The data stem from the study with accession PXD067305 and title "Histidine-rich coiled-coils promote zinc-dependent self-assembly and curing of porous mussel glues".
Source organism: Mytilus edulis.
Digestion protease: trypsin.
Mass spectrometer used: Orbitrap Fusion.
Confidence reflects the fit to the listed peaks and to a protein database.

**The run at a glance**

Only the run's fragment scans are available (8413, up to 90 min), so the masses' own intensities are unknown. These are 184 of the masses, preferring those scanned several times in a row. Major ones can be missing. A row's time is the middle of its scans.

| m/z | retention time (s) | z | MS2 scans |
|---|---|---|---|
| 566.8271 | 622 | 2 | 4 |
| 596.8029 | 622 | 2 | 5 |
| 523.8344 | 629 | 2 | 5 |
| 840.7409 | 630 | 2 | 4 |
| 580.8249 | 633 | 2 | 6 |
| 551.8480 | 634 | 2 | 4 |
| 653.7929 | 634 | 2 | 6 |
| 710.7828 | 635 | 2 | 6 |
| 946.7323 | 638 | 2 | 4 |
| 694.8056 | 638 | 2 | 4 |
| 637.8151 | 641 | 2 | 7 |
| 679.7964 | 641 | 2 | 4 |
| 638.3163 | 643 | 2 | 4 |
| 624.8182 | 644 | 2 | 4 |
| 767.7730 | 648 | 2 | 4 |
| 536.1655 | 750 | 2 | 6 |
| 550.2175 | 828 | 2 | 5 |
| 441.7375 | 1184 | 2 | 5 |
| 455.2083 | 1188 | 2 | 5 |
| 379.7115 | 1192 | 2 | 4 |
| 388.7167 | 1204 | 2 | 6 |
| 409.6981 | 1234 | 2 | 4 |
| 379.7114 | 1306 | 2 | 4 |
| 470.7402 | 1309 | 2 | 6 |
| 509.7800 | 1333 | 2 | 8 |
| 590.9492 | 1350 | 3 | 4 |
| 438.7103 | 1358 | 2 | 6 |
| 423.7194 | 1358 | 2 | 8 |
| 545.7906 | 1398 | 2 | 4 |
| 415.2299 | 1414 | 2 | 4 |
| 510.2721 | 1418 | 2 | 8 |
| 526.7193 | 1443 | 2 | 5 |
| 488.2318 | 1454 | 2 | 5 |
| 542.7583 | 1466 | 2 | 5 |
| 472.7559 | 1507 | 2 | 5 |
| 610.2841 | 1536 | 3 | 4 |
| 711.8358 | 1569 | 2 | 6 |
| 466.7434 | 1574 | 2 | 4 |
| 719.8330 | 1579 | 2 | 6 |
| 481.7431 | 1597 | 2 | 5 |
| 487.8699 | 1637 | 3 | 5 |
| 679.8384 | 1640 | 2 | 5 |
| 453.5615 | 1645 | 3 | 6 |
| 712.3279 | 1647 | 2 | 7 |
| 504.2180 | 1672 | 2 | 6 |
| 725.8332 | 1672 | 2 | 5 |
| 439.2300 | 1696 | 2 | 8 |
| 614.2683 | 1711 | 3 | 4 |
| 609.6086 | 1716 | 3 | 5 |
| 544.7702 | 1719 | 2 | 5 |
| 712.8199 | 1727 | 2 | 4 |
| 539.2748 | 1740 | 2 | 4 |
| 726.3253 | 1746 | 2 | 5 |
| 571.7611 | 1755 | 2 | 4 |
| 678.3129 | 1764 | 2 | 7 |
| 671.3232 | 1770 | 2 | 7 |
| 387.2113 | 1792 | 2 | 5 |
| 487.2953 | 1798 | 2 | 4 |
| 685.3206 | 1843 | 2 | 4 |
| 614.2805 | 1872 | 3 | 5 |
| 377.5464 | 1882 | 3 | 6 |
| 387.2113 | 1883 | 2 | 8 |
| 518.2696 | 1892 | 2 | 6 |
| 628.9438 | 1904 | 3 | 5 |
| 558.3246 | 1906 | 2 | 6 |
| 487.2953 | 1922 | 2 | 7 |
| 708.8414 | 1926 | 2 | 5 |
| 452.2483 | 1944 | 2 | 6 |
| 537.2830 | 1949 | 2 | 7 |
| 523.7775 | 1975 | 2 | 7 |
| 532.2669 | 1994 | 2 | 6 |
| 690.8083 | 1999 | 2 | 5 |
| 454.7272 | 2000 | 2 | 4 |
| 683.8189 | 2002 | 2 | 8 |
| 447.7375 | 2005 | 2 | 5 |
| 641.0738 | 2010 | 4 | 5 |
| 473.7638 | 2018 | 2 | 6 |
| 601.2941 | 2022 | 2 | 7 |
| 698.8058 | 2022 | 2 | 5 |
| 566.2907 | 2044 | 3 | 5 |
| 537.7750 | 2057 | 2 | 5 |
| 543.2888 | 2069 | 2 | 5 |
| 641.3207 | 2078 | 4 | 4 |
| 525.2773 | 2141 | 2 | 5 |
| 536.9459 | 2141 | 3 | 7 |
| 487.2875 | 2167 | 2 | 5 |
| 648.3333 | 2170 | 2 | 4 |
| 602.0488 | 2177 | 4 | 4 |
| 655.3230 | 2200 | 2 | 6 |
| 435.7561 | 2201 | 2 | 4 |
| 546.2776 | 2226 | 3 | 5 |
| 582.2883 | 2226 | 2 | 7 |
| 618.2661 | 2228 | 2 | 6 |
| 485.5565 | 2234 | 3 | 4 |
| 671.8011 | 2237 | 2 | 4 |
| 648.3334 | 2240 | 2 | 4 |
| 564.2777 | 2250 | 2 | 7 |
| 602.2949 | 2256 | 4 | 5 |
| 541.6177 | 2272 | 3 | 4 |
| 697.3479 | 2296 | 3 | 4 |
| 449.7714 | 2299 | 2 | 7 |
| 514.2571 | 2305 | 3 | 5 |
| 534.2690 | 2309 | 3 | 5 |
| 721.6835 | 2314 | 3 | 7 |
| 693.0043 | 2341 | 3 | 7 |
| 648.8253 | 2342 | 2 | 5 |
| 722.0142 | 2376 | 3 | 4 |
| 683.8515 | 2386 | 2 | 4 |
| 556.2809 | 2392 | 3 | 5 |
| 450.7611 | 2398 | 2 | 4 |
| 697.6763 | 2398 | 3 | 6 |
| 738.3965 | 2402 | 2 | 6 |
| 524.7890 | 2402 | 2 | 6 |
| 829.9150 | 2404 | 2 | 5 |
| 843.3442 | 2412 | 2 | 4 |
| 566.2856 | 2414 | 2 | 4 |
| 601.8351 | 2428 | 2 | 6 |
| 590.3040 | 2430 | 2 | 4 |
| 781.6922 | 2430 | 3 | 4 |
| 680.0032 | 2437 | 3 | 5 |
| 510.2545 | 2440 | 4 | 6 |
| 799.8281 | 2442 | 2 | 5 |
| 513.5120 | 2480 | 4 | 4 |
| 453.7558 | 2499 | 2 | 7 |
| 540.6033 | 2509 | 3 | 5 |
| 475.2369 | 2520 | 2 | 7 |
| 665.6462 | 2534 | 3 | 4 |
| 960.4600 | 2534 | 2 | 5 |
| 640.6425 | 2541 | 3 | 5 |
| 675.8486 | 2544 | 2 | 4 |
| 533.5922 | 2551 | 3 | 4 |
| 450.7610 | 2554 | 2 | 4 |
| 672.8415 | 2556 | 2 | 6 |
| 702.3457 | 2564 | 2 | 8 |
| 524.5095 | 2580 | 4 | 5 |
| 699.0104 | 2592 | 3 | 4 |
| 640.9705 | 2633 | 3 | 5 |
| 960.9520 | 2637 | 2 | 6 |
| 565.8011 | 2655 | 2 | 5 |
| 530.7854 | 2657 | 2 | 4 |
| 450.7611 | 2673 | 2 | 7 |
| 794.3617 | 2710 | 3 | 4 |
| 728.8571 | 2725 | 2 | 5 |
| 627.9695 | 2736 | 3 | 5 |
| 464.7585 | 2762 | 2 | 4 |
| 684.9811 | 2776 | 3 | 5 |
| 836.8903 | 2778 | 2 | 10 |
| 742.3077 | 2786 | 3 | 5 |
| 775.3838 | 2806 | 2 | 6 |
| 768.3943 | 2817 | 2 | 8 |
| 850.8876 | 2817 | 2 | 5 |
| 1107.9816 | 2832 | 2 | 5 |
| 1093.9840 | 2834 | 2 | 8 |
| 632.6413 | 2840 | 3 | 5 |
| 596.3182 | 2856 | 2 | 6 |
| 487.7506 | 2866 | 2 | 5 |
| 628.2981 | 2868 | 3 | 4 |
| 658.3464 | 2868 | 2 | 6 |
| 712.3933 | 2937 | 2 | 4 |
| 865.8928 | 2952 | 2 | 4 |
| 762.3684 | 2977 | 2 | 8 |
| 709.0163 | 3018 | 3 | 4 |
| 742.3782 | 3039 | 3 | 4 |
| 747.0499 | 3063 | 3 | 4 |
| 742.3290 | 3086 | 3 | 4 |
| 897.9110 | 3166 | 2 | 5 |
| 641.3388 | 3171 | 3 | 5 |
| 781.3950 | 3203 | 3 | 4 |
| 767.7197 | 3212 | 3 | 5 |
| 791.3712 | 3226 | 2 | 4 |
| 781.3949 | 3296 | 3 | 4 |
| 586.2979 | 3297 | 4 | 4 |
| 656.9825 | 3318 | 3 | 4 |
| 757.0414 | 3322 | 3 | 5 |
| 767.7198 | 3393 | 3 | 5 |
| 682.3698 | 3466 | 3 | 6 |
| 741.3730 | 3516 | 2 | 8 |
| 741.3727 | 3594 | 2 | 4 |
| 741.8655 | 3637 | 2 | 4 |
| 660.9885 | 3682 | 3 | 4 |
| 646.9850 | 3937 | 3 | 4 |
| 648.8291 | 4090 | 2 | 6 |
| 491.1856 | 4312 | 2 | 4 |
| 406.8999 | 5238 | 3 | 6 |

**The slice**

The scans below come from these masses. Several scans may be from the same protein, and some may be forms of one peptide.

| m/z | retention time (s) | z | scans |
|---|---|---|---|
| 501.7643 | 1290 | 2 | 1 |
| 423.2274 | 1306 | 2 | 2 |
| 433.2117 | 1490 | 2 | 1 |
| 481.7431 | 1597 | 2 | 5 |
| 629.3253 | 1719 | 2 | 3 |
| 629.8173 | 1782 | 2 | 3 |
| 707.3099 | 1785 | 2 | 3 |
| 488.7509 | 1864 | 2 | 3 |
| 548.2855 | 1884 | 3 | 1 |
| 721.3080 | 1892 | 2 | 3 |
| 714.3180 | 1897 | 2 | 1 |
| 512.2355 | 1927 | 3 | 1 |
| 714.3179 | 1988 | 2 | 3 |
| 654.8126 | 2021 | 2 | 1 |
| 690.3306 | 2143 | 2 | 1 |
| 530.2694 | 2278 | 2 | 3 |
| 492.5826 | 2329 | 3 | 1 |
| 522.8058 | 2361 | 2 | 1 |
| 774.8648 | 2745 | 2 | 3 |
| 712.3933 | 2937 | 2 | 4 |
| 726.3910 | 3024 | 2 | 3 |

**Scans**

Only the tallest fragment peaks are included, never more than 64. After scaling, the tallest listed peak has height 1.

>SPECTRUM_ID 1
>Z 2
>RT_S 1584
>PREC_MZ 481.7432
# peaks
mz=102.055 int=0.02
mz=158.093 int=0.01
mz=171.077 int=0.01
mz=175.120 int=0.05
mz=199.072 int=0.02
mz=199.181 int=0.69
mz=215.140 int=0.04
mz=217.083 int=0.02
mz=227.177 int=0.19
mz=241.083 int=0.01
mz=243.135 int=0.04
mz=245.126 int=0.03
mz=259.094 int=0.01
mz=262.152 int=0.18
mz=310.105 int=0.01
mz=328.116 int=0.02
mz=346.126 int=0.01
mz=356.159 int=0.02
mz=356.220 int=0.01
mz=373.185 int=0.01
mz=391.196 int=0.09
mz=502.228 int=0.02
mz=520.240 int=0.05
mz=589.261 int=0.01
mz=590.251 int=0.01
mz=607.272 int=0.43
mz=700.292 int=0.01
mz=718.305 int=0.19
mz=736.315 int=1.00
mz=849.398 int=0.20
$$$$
Peak annotations: immonium E 102.055, y1-NH3 158.093, y1 175.120, ES-H2O internal 199.072, a2 199.181, LE-CO internal 215.140, ES internal 217.083, b2 227.177, EE-H2O internal 241.083, LE internal 243.135, y2-NH3 245.126, EE internal 259.094, y2 262.152, ESE-H2O internal 328.116, ESE internal 346.126, b3 356.220, y3-H2O 373.185, y3 391.196, y4-H2O 502.228, y4 520.240, y5-H2O 589.261, y5-NH3 590.251, y5 607.272, y6-H2O 718.305, y6 736.315, y7 849.398
First choice: LLESEESR
Confidence in the match: 0.99

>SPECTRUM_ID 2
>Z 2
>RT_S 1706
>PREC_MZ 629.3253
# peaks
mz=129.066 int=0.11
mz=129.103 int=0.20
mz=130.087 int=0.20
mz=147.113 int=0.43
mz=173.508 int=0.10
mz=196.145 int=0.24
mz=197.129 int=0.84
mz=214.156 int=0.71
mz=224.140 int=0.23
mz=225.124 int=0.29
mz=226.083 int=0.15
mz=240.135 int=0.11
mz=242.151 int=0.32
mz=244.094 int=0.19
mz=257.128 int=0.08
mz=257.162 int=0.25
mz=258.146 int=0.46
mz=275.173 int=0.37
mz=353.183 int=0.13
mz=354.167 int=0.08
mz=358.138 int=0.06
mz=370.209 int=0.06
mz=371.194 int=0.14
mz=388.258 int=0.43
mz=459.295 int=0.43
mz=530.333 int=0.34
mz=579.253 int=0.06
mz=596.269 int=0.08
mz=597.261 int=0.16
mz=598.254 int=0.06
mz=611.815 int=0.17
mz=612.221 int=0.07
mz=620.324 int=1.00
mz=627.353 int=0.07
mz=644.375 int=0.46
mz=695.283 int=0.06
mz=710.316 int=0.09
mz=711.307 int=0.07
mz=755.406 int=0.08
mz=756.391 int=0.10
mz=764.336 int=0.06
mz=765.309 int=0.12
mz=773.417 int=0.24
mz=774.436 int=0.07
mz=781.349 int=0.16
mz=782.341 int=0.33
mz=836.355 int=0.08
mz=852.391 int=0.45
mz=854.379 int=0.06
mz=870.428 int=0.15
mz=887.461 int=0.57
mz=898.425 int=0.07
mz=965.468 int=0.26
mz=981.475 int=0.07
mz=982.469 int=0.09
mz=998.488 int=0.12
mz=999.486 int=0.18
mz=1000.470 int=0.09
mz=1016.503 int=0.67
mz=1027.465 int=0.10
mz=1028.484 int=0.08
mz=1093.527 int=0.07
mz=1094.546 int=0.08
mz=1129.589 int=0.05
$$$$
Peak annotations: y1-H2O 129.103, y1-NH3 130.087, y1 147.113, a2 214.156, b2-H2O 224.140, b2-NH3 225.124, EN-H2O internal 226.083, b2 242.151, EN internal 244.094, NAA internal 257.128, y2-H2O 257.162, y2-NH3 258.146, y2 275.173, b3-H2O 353.183, b3-NH3 354.167, NEN internal 358.138, NAAL internal 370.209, b3 371.194, y3 388.258, y4 459.295, y5 530.333, b5-H2O 596.269, precursor-H2O++ 620.324, y6-NH3 627.353, y6 644.375, b6-H2O 710.316, y7-H2O 755.406, y7-NH3 756.391, y7 773.417, b7-H2O 781.349, b7-NH3 782.341, b8-H2O 852.391, y8-NH3 870.428, y8 887.461, b9-H2O 965.468, y9-H2O 998.488, y9-NH3 999.486, y9 1016.503, b10-H2O 1093.527, y10 1129.589
First choice: QLENENAALQK
Confidence in the match: 0.99

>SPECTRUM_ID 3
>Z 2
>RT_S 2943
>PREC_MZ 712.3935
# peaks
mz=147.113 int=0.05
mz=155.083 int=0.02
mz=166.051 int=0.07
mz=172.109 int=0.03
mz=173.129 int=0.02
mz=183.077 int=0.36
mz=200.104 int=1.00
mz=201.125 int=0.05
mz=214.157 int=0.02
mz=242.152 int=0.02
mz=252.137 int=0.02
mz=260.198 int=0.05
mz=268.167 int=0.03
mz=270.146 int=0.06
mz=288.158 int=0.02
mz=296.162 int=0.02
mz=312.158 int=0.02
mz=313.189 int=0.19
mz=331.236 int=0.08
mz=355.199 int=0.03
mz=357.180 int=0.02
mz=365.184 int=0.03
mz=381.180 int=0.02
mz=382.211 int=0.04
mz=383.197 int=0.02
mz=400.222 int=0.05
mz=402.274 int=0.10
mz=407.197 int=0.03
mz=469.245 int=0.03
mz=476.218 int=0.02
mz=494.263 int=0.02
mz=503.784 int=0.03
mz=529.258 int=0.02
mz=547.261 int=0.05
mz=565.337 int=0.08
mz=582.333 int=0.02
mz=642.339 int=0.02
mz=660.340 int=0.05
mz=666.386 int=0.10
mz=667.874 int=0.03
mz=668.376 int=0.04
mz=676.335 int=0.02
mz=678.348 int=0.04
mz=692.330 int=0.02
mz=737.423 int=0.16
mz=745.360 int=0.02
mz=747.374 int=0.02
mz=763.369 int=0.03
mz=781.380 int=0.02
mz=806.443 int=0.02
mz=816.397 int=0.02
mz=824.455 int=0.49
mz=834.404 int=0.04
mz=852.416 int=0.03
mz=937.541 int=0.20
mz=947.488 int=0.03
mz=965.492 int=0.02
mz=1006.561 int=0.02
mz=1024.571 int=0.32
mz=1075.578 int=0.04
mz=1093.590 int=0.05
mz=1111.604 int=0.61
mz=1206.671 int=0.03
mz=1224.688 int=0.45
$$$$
Peak annotations: y1 147.113, a2 172.109, LS-CO internal 173.129, b2-NH3 183.077, b2 200.104, LS internal 201.125, QL-CO internal 214.157, QL internal 242.152, y2 260.198, LSS-H2O internal 270.146, LSS internal 288.158, b3-NH3 296.162, b3 313.189, y3 331.236, b4-H2O 382.211, b4-NH3 383.197, b4 400.222, y4 402.274, ATYA internal 407.197, b5-H2O 469.245, y10-H2O++ 503.784, y5 565.337, b6-H2O 582.333, y6 666.386, y13-H2O++ 667.874, y13-H2O++ isotope 668.376, y7 737.423, y8-H2O 806.443, y8 824.455, y9 937.541, y10-H2O 1006.561, y10 1024.571, y11-H2O 1093.590, y11 1111.604, y12-H2O 1206.671, y12 1224.688
First choice: AQLSSLSATYAALK
Confidence in the match: 0.99

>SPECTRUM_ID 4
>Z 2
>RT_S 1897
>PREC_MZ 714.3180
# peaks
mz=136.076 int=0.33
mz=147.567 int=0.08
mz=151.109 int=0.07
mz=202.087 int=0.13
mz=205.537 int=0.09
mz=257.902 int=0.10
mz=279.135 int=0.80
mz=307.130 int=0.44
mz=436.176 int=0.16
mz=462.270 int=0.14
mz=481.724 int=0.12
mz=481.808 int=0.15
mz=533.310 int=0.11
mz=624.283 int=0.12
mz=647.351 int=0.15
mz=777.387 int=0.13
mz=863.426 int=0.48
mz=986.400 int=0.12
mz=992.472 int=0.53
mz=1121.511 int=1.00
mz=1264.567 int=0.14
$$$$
Peak annotations: immonium Y 136.076, a2 279.135, b2 307.130, b3 436.176, y4 462.270, y5 533.310, y11-NH3++ 624.283, y6 647.351, y8 863.426, y9 992.472, y10 1121.511, y11 1264.567
First choice: YE[+14.0157]EESENASSLR
Confidence in the match: 0.90

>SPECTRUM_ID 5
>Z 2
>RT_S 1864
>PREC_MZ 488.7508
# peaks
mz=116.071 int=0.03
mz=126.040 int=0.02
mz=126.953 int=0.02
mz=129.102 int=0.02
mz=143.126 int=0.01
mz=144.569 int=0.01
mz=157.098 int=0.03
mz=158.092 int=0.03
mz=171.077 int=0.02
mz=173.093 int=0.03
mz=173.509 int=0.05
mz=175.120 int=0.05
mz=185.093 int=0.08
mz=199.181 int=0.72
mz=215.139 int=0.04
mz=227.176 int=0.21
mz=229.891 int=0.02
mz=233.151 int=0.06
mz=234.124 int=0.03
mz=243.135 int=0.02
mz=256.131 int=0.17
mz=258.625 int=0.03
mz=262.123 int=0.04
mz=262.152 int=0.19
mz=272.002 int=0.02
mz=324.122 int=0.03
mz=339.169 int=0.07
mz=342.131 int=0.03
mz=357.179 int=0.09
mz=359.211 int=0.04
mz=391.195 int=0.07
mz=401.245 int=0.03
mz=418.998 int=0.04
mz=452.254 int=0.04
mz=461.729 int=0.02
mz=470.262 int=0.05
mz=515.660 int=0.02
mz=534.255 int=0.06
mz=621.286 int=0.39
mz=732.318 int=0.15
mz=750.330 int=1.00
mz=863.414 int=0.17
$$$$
Compared with scan 1, this peptide measures about 14.02 Da heavier. Recurring here: scan 1's b2, y1, y2 and y3. Moved by the same mass: that scan's y4 to 534.255, y5 to 621.286, y6 to 750.330, y7 to 863.414.
Peak annotations: y1-NH3 158.092, y1 175.120, a2 199.181, LE-CO internal 215.139, b2 227.176, LE internal 243.135, y4-H2O++ 258.625, y2 262.152, y3 391.195, y4 534.255, y5 621.286, y6-H2O 732.318, y6 750.330, y7 863.414
First choice: LLESE[+14.0157]ESR
Confidence in the match: 0.90

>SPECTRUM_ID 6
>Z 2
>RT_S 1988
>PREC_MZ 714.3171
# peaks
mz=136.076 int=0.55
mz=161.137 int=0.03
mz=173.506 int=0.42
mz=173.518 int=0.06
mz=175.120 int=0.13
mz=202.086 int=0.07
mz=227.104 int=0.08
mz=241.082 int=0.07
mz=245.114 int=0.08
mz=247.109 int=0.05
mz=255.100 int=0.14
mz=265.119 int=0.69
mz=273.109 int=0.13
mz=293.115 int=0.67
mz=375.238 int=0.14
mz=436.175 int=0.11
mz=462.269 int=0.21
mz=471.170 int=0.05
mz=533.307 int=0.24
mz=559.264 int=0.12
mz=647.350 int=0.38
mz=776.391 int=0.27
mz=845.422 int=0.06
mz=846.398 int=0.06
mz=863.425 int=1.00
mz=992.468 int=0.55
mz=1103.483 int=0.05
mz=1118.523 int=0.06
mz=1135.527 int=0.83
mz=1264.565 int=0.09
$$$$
Same precursor as scan 4, but 2 min later. A modification may sit on another residue here, which would move the fragments between the two sites. Shared peaks include that scan's b3, y4, y5, y6, y8, y9 and y11.
Peak annotations: immonium Y 136.076, y1 175.120, EE[+14.0157]-CO internal 245.114, EE[+14.0157]-H2O internal 255.100, a2 265.119, EE[+14.0157] internal 273.109, b2 293.115, y3 375.238, b3 436.175, y4 462.269, y5 533.307, y10-H2O++ 559.264, y6 647.350, y7 776.391, y8-H2O 845.422, y8-NH3 846.398, y8 863.425, y9 992.468, y10 1135.527, y11 1264.565
First choice: YEE[+14.0157]ESENASSLR
Confidence in the match: 0.90

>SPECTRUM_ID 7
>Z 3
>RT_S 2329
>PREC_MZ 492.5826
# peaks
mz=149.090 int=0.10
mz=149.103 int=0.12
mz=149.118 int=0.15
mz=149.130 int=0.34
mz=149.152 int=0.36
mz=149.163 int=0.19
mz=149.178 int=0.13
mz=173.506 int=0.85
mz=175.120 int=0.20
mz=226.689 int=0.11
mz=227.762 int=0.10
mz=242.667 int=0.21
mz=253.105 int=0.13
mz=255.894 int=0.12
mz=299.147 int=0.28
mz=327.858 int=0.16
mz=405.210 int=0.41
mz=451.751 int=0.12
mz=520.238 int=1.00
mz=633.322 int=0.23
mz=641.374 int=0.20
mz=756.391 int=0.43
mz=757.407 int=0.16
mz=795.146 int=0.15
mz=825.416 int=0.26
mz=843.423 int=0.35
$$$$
Peak annotations: y1 175.120, y3 405.210, y4 520.238, y5 633.322, b6 756.391, b7-H2O 825.416, b7 843.423
First choice: IRELEDSLDSE[+14.0157]R
Confidence in the match: 0.85

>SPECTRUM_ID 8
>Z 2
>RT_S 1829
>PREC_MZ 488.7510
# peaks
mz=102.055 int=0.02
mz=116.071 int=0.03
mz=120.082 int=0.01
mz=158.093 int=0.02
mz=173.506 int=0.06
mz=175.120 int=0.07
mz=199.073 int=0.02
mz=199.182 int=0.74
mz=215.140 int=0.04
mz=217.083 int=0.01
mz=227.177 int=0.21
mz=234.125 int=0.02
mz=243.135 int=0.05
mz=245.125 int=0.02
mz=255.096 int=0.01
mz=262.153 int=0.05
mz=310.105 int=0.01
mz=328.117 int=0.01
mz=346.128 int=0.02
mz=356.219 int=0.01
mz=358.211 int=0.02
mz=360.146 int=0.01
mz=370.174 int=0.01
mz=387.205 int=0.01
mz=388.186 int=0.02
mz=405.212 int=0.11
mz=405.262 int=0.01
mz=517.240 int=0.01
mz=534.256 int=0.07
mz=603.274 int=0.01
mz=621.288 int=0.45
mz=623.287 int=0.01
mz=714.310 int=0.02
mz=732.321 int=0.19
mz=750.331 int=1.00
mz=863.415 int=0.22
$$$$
Same precursor as scan 5. A modification may sit on another residue here, which would move the fragments between the two sites. The peaks in common include that scan's b2, y1, y2, y4, y5, y6 and y7.
Peak annotations: immonium E 102.055, y1-NH3 158.093, y1 175.120, ES-H2O internal 199.073, a2 199.182, LE-CO internal 215.140, ES internal 217.083, b2 227.177, LE internal 243.135, y2-NH3 245.125, y2 262.153, ESE-H2O internal 328.117, ESE internal 346.128, b3 356.219, y3-H2O 387.205, y3-NH3 388.186, y3 405.212, y4 534.256, y5-H2O 603.274, y5 621.288, y6-H2O 732.321, y6 750.331, y7 863.415
First choice: LLESEE[+14.0157]SR
Confidence in the match: 0.90

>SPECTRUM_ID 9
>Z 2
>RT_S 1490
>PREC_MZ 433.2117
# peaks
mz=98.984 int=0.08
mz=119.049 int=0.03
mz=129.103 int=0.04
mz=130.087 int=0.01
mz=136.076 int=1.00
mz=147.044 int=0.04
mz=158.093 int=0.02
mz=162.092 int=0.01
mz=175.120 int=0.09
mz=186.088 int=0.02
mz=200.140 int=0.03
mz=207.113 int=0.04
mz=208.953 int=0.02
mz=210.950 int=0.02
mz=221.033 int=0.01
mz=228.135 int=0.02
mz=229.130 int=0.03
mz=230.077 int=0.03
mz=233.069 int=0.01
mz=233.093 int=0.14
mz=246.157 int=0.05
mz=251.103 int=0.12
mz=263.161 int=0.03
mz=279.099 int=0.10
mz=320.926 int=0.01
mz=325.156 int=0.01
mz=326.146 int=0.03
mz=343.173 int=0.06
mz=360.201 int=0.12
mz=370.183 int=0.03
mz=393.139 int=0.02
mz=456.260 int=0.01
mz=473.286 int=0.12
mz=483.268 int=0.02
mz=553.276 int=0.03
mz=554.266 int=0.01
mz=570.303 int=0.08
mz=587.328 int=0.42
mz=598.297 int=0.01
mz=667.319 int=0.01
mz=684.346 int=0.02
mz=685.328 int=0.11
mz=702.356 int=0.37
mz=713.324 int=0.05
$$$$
Peak annotations: immonium Y 136.076, y1-NH3 158.093, y1 175.120, NA internal 186.088, NL-CO internal 200.140, NL internal 228.135, y2-NH3 229.130, DN internal 230.077, y2 246.157, a2 251.103, b2 279.099, y3-NH3 343.173, y3 360.201, b3 393.139, y4-NH3 456.260, y4 473.286, y5-NH3 570.303, y5 587.328, y6-H2O 684.346, y6-NH3 685.328, y6 702.356
First choice: YDNLNAR
Confidence in the match: 0.99

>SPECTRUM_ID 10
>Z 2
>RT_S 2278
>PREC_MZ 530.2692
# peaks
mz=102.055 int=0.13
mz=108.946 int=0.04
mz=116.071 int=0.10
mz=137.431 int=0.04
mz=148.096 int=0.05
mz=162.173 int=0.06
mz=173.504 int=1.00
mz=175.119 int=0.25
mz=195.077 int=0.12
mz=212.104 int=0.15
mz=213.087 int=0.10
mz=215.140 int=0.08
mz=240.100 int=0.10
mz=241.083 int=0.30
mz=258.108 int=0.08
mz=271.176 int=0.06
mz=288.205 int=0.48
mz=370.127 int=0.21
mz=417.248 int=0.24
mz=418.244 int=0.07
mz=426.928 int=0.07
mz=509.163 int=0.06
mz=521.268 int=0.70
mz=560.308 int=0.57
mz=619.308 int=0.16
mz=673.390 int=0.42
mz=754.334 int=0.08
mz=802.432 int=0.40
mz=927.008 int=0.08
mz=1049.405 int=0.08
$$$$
Peak annotations: immonium E 102.055, y1 175.119, b2-H2O 240.100, b2-NH3 241.083, b2 258.108, y2-NH3 271.176, y2 288.205, b3-NH3 370.127, y3 417.248, precursor-H2O++ 521.268, y4 560.308, y5 673.390, b6-H2O 754.334, y6 802.432
First choice: QEELE[+14.0157]EIR
Confidence in the match: 0.85

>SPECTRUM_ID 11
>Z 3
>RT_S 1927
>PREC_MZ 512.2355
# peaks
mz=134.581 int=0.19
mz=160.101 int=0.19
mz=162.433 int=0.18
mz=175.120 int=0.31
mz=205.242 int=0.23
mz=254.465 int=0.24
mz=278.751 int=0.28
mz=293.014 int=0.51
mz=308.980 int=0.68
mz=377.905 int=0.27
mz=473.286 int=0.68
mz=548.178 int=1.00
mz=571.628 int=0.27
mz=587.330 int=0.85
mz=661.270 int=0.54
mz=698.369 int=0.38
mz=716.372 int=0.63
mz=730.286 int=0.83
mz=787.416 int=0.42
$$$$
Peak annotations: y1 175.120, y4 473.286, b4 548.178, y5 587.330, b5 661.270, y6-H2O 698.369, y6 716.372, b6-H2O 730.286, y7 787.416
First choice: RC[+58.0055]DDLSAENGQLR
Confidence in the match: 0.99

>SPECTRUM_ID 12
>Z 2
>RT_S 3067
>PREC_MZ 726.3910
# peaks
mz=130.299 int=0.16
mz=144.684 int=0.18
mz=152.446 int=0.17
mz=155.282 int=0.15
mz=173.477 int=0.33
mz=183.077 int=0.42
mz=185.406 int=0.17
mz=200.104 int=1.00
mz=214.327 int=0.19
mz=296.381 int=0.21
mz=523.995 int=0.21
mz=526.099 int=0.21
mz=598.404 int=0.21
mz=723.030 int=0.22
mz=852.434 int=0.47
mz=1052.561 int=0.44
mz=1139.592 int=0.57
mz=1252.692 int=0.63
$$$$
Peak annotations: b2-NH3 183.077, b2 200.104, y8 852.434, y10 1052.561, y11 1139.592, y12 1252.692
First choice: AQLSSLS[+27.9949]ATYAALK
Confidence in the match: 0.20
Not ruled out: AQLSSLSAT[+27.9949]YAALK, probability 0.15

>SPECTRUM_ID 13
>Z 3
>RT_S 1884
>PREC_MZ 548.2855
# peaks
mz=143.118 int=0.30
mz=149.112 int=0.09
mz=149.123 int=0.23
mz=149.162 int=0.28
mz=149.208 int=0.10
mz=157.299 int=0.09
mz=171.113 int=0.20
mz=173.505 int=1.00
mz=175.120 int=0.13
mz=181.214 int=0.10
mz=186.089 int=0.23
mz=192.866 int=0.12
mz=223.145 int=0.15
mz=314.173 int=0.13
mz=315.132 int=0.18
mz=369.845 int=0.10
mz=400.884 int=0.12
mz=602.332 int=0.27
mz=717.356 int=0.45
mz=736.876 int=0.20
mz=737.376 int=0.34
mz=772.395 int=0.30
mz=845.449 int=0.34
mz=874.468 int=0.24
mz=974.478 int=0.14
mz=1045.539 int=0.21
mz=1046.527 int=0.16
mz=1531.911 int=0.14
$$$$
Peak annotations: a2 143.118, b2 171.113, y1 175.120, AN internal 186.089, AEL internal 314.173, NAE internal 315.132, y5 602.332, y6 717.356, y13++ 736.876, y13++ isotope 737.376, y14++ 772.395, y7 845.449, y8 974.478, y9 1045.539
First choice: VANAELAEKN[+0.9840]ANLER
Confidence in the match: 0.95

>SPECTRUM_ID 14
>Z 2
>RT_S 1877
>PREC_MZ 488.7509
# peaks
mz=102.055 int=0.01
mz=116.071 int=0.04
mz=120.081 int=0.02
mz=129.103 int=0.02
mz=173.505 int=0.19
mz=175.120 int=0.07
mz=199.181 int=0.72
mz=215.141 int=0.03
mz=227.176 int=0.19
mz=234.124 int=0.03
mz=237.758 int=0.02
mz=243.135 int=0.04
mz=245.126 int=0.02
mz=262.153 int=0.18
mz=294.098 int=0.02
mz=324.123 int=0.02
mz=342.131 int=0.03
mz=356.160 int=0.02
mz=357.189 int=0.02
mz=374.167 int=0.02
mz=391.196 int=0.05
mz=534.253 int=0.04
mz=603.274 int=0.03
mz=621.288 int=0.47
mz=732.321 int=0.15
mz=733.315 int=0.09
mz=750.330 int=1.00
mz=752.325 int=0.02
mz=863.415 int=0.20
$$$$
Same precursor as scan 5 and at about the same time. Recurring here: scan 5's b2, y1, y2, y3, y4, y5, y6 and y7.
Peak annotations: immonium E 102.055, y1 175.120, a2 199.181, LE-CO internal 215.141, b2 227.176, LE internal 243.135, y2-NH3 245.126, y2 262.153, y3-NH3 374.167, y3 391.196, y4 534.253, y5-H2O 603.274, y5 621.288, y6-H2O 732.321, y6 750.330, y7 863.415
First choice: LLESE[+14.0157]ESR
Confidence in the match: 0.90

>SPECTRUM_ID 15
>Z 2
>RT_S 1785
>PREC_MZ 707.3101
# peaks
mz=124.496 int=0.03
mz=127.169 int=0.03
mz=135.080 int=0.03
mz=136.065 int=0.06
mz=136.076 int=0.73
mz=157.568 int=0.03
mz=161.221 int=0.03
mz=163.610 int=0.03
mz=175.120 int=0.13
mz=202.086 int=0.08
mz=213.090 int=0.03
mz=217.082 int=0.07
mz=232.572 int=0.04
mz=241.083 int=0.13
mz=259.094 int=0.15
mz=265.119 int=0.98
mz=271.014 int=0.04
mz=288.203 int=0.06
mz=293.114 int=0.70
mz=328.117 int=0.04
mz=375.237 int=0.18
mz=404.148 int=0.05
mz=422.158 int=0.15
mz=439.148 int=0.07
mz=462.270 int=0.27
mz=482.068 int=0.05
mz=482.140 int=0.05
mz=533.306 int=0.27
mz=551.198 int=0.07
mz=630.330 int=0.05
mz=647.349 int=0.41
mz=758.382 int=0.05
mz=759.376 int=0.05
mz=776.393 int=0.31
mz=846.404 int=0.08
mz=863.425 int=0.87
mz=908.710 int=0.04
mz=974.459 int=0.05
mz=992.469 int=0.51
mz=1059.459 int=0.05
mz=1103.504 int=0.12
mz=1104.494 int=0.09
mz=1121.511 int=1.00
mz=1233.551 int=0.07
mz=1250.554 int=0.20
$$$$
Against scan 6, the neutral mass is about 14.01 Da lighter. The peaks in common include that scan's y1, y3, y4, y5, y6, y7, y8 and y9. Moved by the same mass: scan 6's b3 to 422.158, y10 to 1121.511, y11 to 1250.554.
Peak annotations: immonium Y 136.076, y1 175.120, ES internal 217.082, EE-H2O internal 241.083, EE internal 259.094, a2 265.119, y2 288.203, b2 293.114, y3 375.237, b3-H2O 404.148, b3 422.158, y4 462.270, y5 533.306, b4 551.198, y6 647.349, y7-H2O 758.382, y7 776.393, y8-NH3 846.404, y8 863.425, y9-H2O 974.459, y9 992.469, y10-H2O 1103.504, y10-NH3 1104.494, y10 1121.511, y11 1250.554
First choice: YEEESENASSLR
Confidence in the match: 0.99

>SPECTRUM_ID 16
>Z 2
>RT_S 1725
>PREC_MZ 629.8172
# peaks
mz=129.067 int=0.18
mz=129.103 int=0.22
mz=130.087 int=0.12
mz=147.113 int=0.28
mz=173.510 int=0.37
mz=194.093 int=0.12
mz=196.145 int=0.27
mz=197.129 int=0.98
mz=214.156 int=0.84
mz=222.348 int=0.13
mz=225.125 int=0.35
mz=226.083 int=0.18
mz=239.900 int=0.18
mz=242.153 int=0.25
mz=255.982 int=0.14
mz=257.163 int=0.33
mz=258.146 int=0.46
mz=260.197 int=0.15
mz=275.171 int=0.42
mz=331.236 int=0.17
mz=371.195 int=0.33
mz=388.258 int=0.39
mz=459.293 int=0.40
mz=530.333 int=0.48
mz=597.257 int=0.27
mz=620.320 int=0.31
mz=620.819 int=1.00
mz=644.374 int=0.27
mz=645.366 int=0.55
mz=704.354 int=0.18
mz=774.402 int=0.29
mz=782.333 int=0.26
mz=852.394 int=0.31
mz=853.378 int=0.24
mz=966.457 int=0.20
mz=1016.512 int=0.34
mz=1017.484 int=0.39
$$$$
Against scan 2, the neutral mass is about 0.98 Da heavier. Shared peaks include scan 2's b2, b3, y1, y2, y3, y4 and y5. Shifted by that mass: scan 2's y6 to 645.366, y7 to 774.402, y9 to 1017.484.
Peak annotations: y1-H2O 129.103, y1-NH3 130.087, y1 147.113, a2 214.156, b2-NH3 225.125, b2 242.153, y2-H2O 257.163, y2-NH3 258.146, y2 275.171, b3 371.195, y3 388.258, y4 459.293, y5 530.333, b5-NH3 597.257, precursor-H2O++ 620.819, y6 645.366, y7 774.402, b7-H2O 782.333, b8-H2O 853.378, b9-H2O 966.457, y9 1017.484
First choice: QLENEN[+0.9840]AALQK
Confidence in the match: 0.95

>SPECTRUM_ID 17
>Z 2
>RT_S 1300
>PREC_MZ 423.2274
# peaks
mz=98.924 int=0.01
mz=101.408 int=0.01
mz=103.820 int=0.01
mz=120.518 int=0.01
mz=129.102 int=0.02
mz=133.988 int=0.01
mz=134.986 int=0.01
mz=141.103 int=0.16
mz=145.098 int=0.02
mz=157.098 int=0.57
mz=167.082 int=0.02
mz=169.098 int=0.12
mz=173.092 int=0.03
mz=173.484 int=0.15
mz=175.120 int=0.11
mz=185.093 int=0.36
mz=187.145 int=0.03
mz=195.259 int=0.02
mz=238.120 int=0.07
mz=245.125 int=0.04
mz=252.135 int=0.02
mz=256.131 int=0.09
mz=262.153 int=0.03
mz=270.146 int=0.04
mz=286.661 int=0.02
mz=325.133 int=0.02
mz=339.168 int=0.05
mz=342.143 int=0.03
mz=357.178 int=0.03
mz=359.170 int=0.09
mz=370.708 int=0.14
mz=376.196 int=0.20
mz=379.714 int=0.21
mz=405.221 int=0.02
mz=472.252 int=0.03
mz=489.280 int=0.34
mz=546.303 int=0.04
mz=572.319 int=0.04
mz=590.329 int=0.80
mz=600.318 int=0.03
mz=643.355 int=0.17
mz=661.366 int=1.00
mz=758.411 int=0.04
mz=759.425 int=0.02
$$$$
Peak annotations: no assignments
First choice: unknown

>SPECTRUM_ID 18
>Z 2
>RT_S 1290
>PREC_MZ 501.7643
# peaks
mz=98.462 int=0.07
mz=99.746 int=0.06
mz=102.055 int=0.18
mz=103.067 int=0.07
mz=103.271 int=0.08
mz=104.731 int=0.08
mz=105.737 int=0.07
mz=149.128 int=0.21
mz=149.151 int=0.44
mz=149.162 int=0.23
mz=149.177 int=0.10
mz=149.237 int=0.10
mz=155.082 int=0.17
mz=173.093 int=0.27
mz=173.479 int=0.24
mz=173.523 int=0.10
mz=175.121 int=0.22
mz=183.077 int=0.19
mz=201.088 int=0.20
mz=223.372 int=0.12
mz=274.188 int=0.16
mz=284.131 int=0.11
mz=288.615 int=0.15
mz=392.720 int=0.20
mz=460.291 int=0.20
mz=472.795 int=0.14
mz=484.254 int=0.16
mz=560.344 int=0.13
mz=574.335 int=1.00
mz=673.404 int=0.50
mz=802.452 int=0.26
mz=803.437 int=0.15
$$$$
Peak annotations: a1 102.055, a2 173.093, y1 175.121, b2-H2O 183.077, b2 201.088, y2 274.188, y6-H2O++ 392.720, y3 460.291, y4 574.335, y5 673.404, y6 802.452
First choice: EAEVNK[+58.0055]VR
Confidence in the match: 0.75

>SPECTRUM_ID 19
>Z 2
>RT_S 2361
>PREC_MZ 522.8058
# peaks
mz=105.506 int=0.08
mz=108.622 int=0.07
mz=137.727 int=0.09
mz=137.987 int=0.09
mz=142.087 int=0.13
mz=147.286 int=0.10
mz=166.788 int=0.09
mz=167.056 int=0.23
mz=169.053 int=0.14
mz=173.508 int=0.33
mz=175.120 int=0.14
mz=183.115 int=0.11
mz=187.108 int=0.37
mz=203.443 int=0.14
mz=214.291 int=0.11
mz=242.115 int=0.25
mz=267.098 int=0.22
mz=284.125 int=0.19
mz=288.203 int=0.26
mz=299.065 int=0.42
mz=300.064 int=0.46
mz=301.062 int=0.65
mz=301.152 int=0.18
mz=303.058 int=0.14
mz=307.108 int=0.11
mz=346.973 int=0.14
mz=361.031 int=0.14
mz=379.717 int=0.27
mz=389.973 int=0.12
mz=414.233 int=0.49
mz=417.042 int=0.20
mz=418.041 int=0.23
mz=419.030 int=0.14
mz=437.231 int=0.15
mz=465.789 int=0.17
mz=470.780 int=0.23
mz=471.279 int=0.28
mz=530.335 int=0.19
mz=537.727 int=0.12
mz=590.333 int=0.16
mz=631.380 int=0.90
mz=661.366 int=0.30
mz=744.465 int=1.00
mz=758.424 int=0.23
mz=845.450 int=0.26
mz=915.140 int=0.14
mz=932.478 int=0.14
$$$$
Peak annotations: y1 175.120, b2-NH3 284.125, y2 288.203, b2 301.152, b3 414.233, y7++ 465.789, y4 530.335, y5 631.380, y6 744.465
First choice: NK[+58.0055]LTIEIR
Confidence in the match: 0.75

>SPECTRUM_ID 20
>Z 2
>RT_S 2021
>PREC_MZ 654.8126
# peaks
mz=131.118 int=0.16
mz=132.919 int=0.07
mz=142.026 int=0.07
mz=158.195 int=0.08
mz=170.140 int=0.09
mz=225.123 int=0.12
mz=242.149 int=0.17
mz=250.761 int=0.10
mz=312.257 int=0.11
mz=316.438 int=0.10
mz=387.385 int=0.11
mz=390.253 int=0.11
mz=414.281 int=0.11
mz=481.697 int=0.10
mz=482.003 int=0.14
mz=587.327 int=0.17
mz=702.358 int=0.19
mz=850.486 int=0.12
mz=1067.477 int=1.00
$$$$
Peak annotations: b2-NH3 225.123, b2 242.149, y5 587.327, y6 702.358, y9 1067.477
First choice: IQSDYDNLNAR
Confidence in the match: 0.90

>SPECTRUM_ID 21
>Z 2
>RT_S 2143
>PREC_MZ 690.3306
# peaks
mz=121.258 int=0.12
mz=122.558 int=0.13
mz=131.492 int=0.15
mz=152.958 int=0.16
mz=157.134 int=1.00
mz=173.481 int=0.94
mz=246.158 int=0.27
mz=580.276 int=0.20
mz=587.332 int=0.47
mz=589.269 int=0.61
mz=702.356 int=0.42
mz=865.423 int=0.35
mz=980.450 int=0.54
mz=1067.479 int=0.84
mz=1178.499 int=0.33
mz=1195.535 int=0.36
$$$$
Compared with scan 20, the neutral mass is about 71.04 Da heavier. The peaks in common include scan 20's y5, y6 and y9.
Peak annotations: a2 157.134, y2 246.158, y5 587.332, y10-H2O++ 589.269, y6 702.356, y7 865.423, y8 980.450, y9 1067.479, y10 1195.535
First choice: AIQSDYDNLNAR
Confidence in the match: 0.99

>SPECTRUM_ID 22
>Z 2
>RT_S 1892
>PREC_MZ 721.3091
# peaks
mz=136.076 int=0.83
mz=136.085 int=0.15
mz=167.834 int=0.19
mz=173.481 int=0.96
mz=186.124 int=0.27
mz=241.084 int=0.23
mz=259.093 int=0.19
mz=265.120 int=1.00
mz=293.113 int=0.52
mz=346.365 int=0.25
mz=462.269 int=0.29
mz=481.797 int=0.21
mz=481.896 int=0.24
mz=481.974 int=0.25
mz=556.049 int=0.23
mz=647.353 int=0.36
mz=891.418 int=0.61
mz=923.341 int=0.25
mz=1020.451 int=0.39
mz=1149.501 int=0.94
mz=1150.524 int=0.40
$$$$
Peak annotations: immonium Y 136.076, EE-H2O internal 241.084, EE internal 259.093, a2 265.120, b2 293.113, y4 462.269, y6 647.353, y8 891.418, y9 1020.451, y10 1149.501
First choice: YEEES[+27.9949]ENASSLR
Confidence in the match: 0.40

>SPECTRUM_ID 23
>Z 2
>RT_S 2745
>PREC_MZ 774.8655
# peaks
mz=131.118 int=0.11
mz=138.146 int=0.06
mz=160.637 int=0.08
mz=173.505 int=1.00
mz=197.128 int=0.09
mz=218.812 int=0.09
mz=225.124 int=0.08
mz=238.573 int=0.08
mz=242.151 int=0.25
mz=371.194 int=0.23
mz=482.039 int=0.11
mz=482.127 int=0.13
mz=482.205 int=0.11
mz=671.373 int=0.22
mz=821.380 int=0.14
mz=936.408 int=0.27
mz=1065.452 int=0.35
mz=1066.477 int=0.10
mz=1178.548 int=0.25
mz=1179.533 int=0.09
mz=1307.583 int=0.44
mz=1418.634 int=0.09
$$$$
Peak annotations: b2-NH3 225.124, b2 242.151, b3 371.194, y6 821.380, y7 936.408, y8 1065.452, y9 1178.548, y10 1307.583, y11-NH3 1418.634
First choice: IQELEDTC[+58.0055]E[+14.0157]QLR
Confidence in the match: 0.35

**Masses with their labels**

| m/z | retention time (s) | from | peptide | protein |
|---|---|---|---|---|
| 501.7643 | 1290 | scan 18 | EAEVNK[+58.0055]VR (uncertain) | Paramyosin (A0A8S3RM96), if the peptide is right |
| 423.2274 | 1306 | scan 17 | unknown | - |
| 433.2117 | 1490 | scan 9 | YDNLNAR | Paramyosin (A0A8S3RM96) |
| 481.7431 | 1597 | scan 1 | LLESEESR | - |
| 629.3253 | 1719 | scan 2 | QLENENAALQK | Paramyosin (A0A8S3RM96) |
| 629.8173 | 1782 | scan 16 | QLENEN[+0.9840]AALQK | Paramyosin (A0A8S3RM96) |
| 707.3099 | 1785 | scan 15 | YEEESENASSLR | Paramyosin (A0A8S3RM96) |
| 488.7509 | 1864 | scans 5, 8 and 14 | LLESEE[+14.0157]SR | - |
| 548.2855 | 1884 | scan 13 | VANAELAEKN[+0.9840]ANLER | Paramyosin (A0A8S3RM96) |
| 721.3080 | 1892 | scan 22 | YEEES[+27.9949]ENASSLR (only a guess) | Paramyosin (A0A8S3RM96), if the peptide is right |
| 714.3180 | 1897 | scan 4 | YE[+14.0157]EESENASSLR | Paramyosin (A0A8S3RM96) |
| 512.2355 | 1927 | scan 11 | RC[+58.0055]DDLSAENGQLR | Paramyosin (A0A8S3RM96) |
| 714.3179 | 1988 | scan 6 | YEE[+14.0157]ESENASSLR | Paramyosin (A0A8S3RM96) |
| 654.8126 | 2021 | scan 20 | IQSDYDNLNAR | Paramyosin (A0A8S3RM96) |
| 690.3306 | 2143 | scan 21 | AIQSDYDNLNAR | Paramyosin (A0A8S3RM96) |
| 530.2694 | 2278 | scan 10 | QEELE[+14.0157]EIR | Paramyosin (A0A8S3RM96) |
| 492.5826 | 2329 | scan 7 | IRELEDSLDSE[+14.0157]R | Paramyosin (A0A8S3RM96) |
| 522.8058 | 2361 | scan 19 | NK[+58.0055]LTIEIR (uncertain) | Paramyosin (A0A8S3RM96), if the peptide is right |
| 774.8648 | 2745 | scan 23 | IQELEDTC[+58.0055]E[+14.0157]QLR (only a guess) | Paramyosin (A0A8S3RM96), if the peptide is right |
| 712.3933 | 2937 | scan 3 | AQLSSLSATYAALK | Paramyosin (A0A8S3RM96) |
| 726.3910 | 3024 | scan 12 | AQLSSLS[+27.9949]ATYAALK (only a guess) | Paramyosin (A0A8S3RM96), if the peptide is right |

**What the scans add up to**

- Scans 2, 3, 4, 6, 7, 9, 10, 11, 13, 15, 16, 20 and 21: 10 peptides of Paramyosin (MEDL_24660, A0A8S3RM96). These scans cover residues 41-52, 261-298, 309-316, 374-397 and 412-426 of its 869 residues. Scans 12, 18, 19, 22 and 23 may belong here too.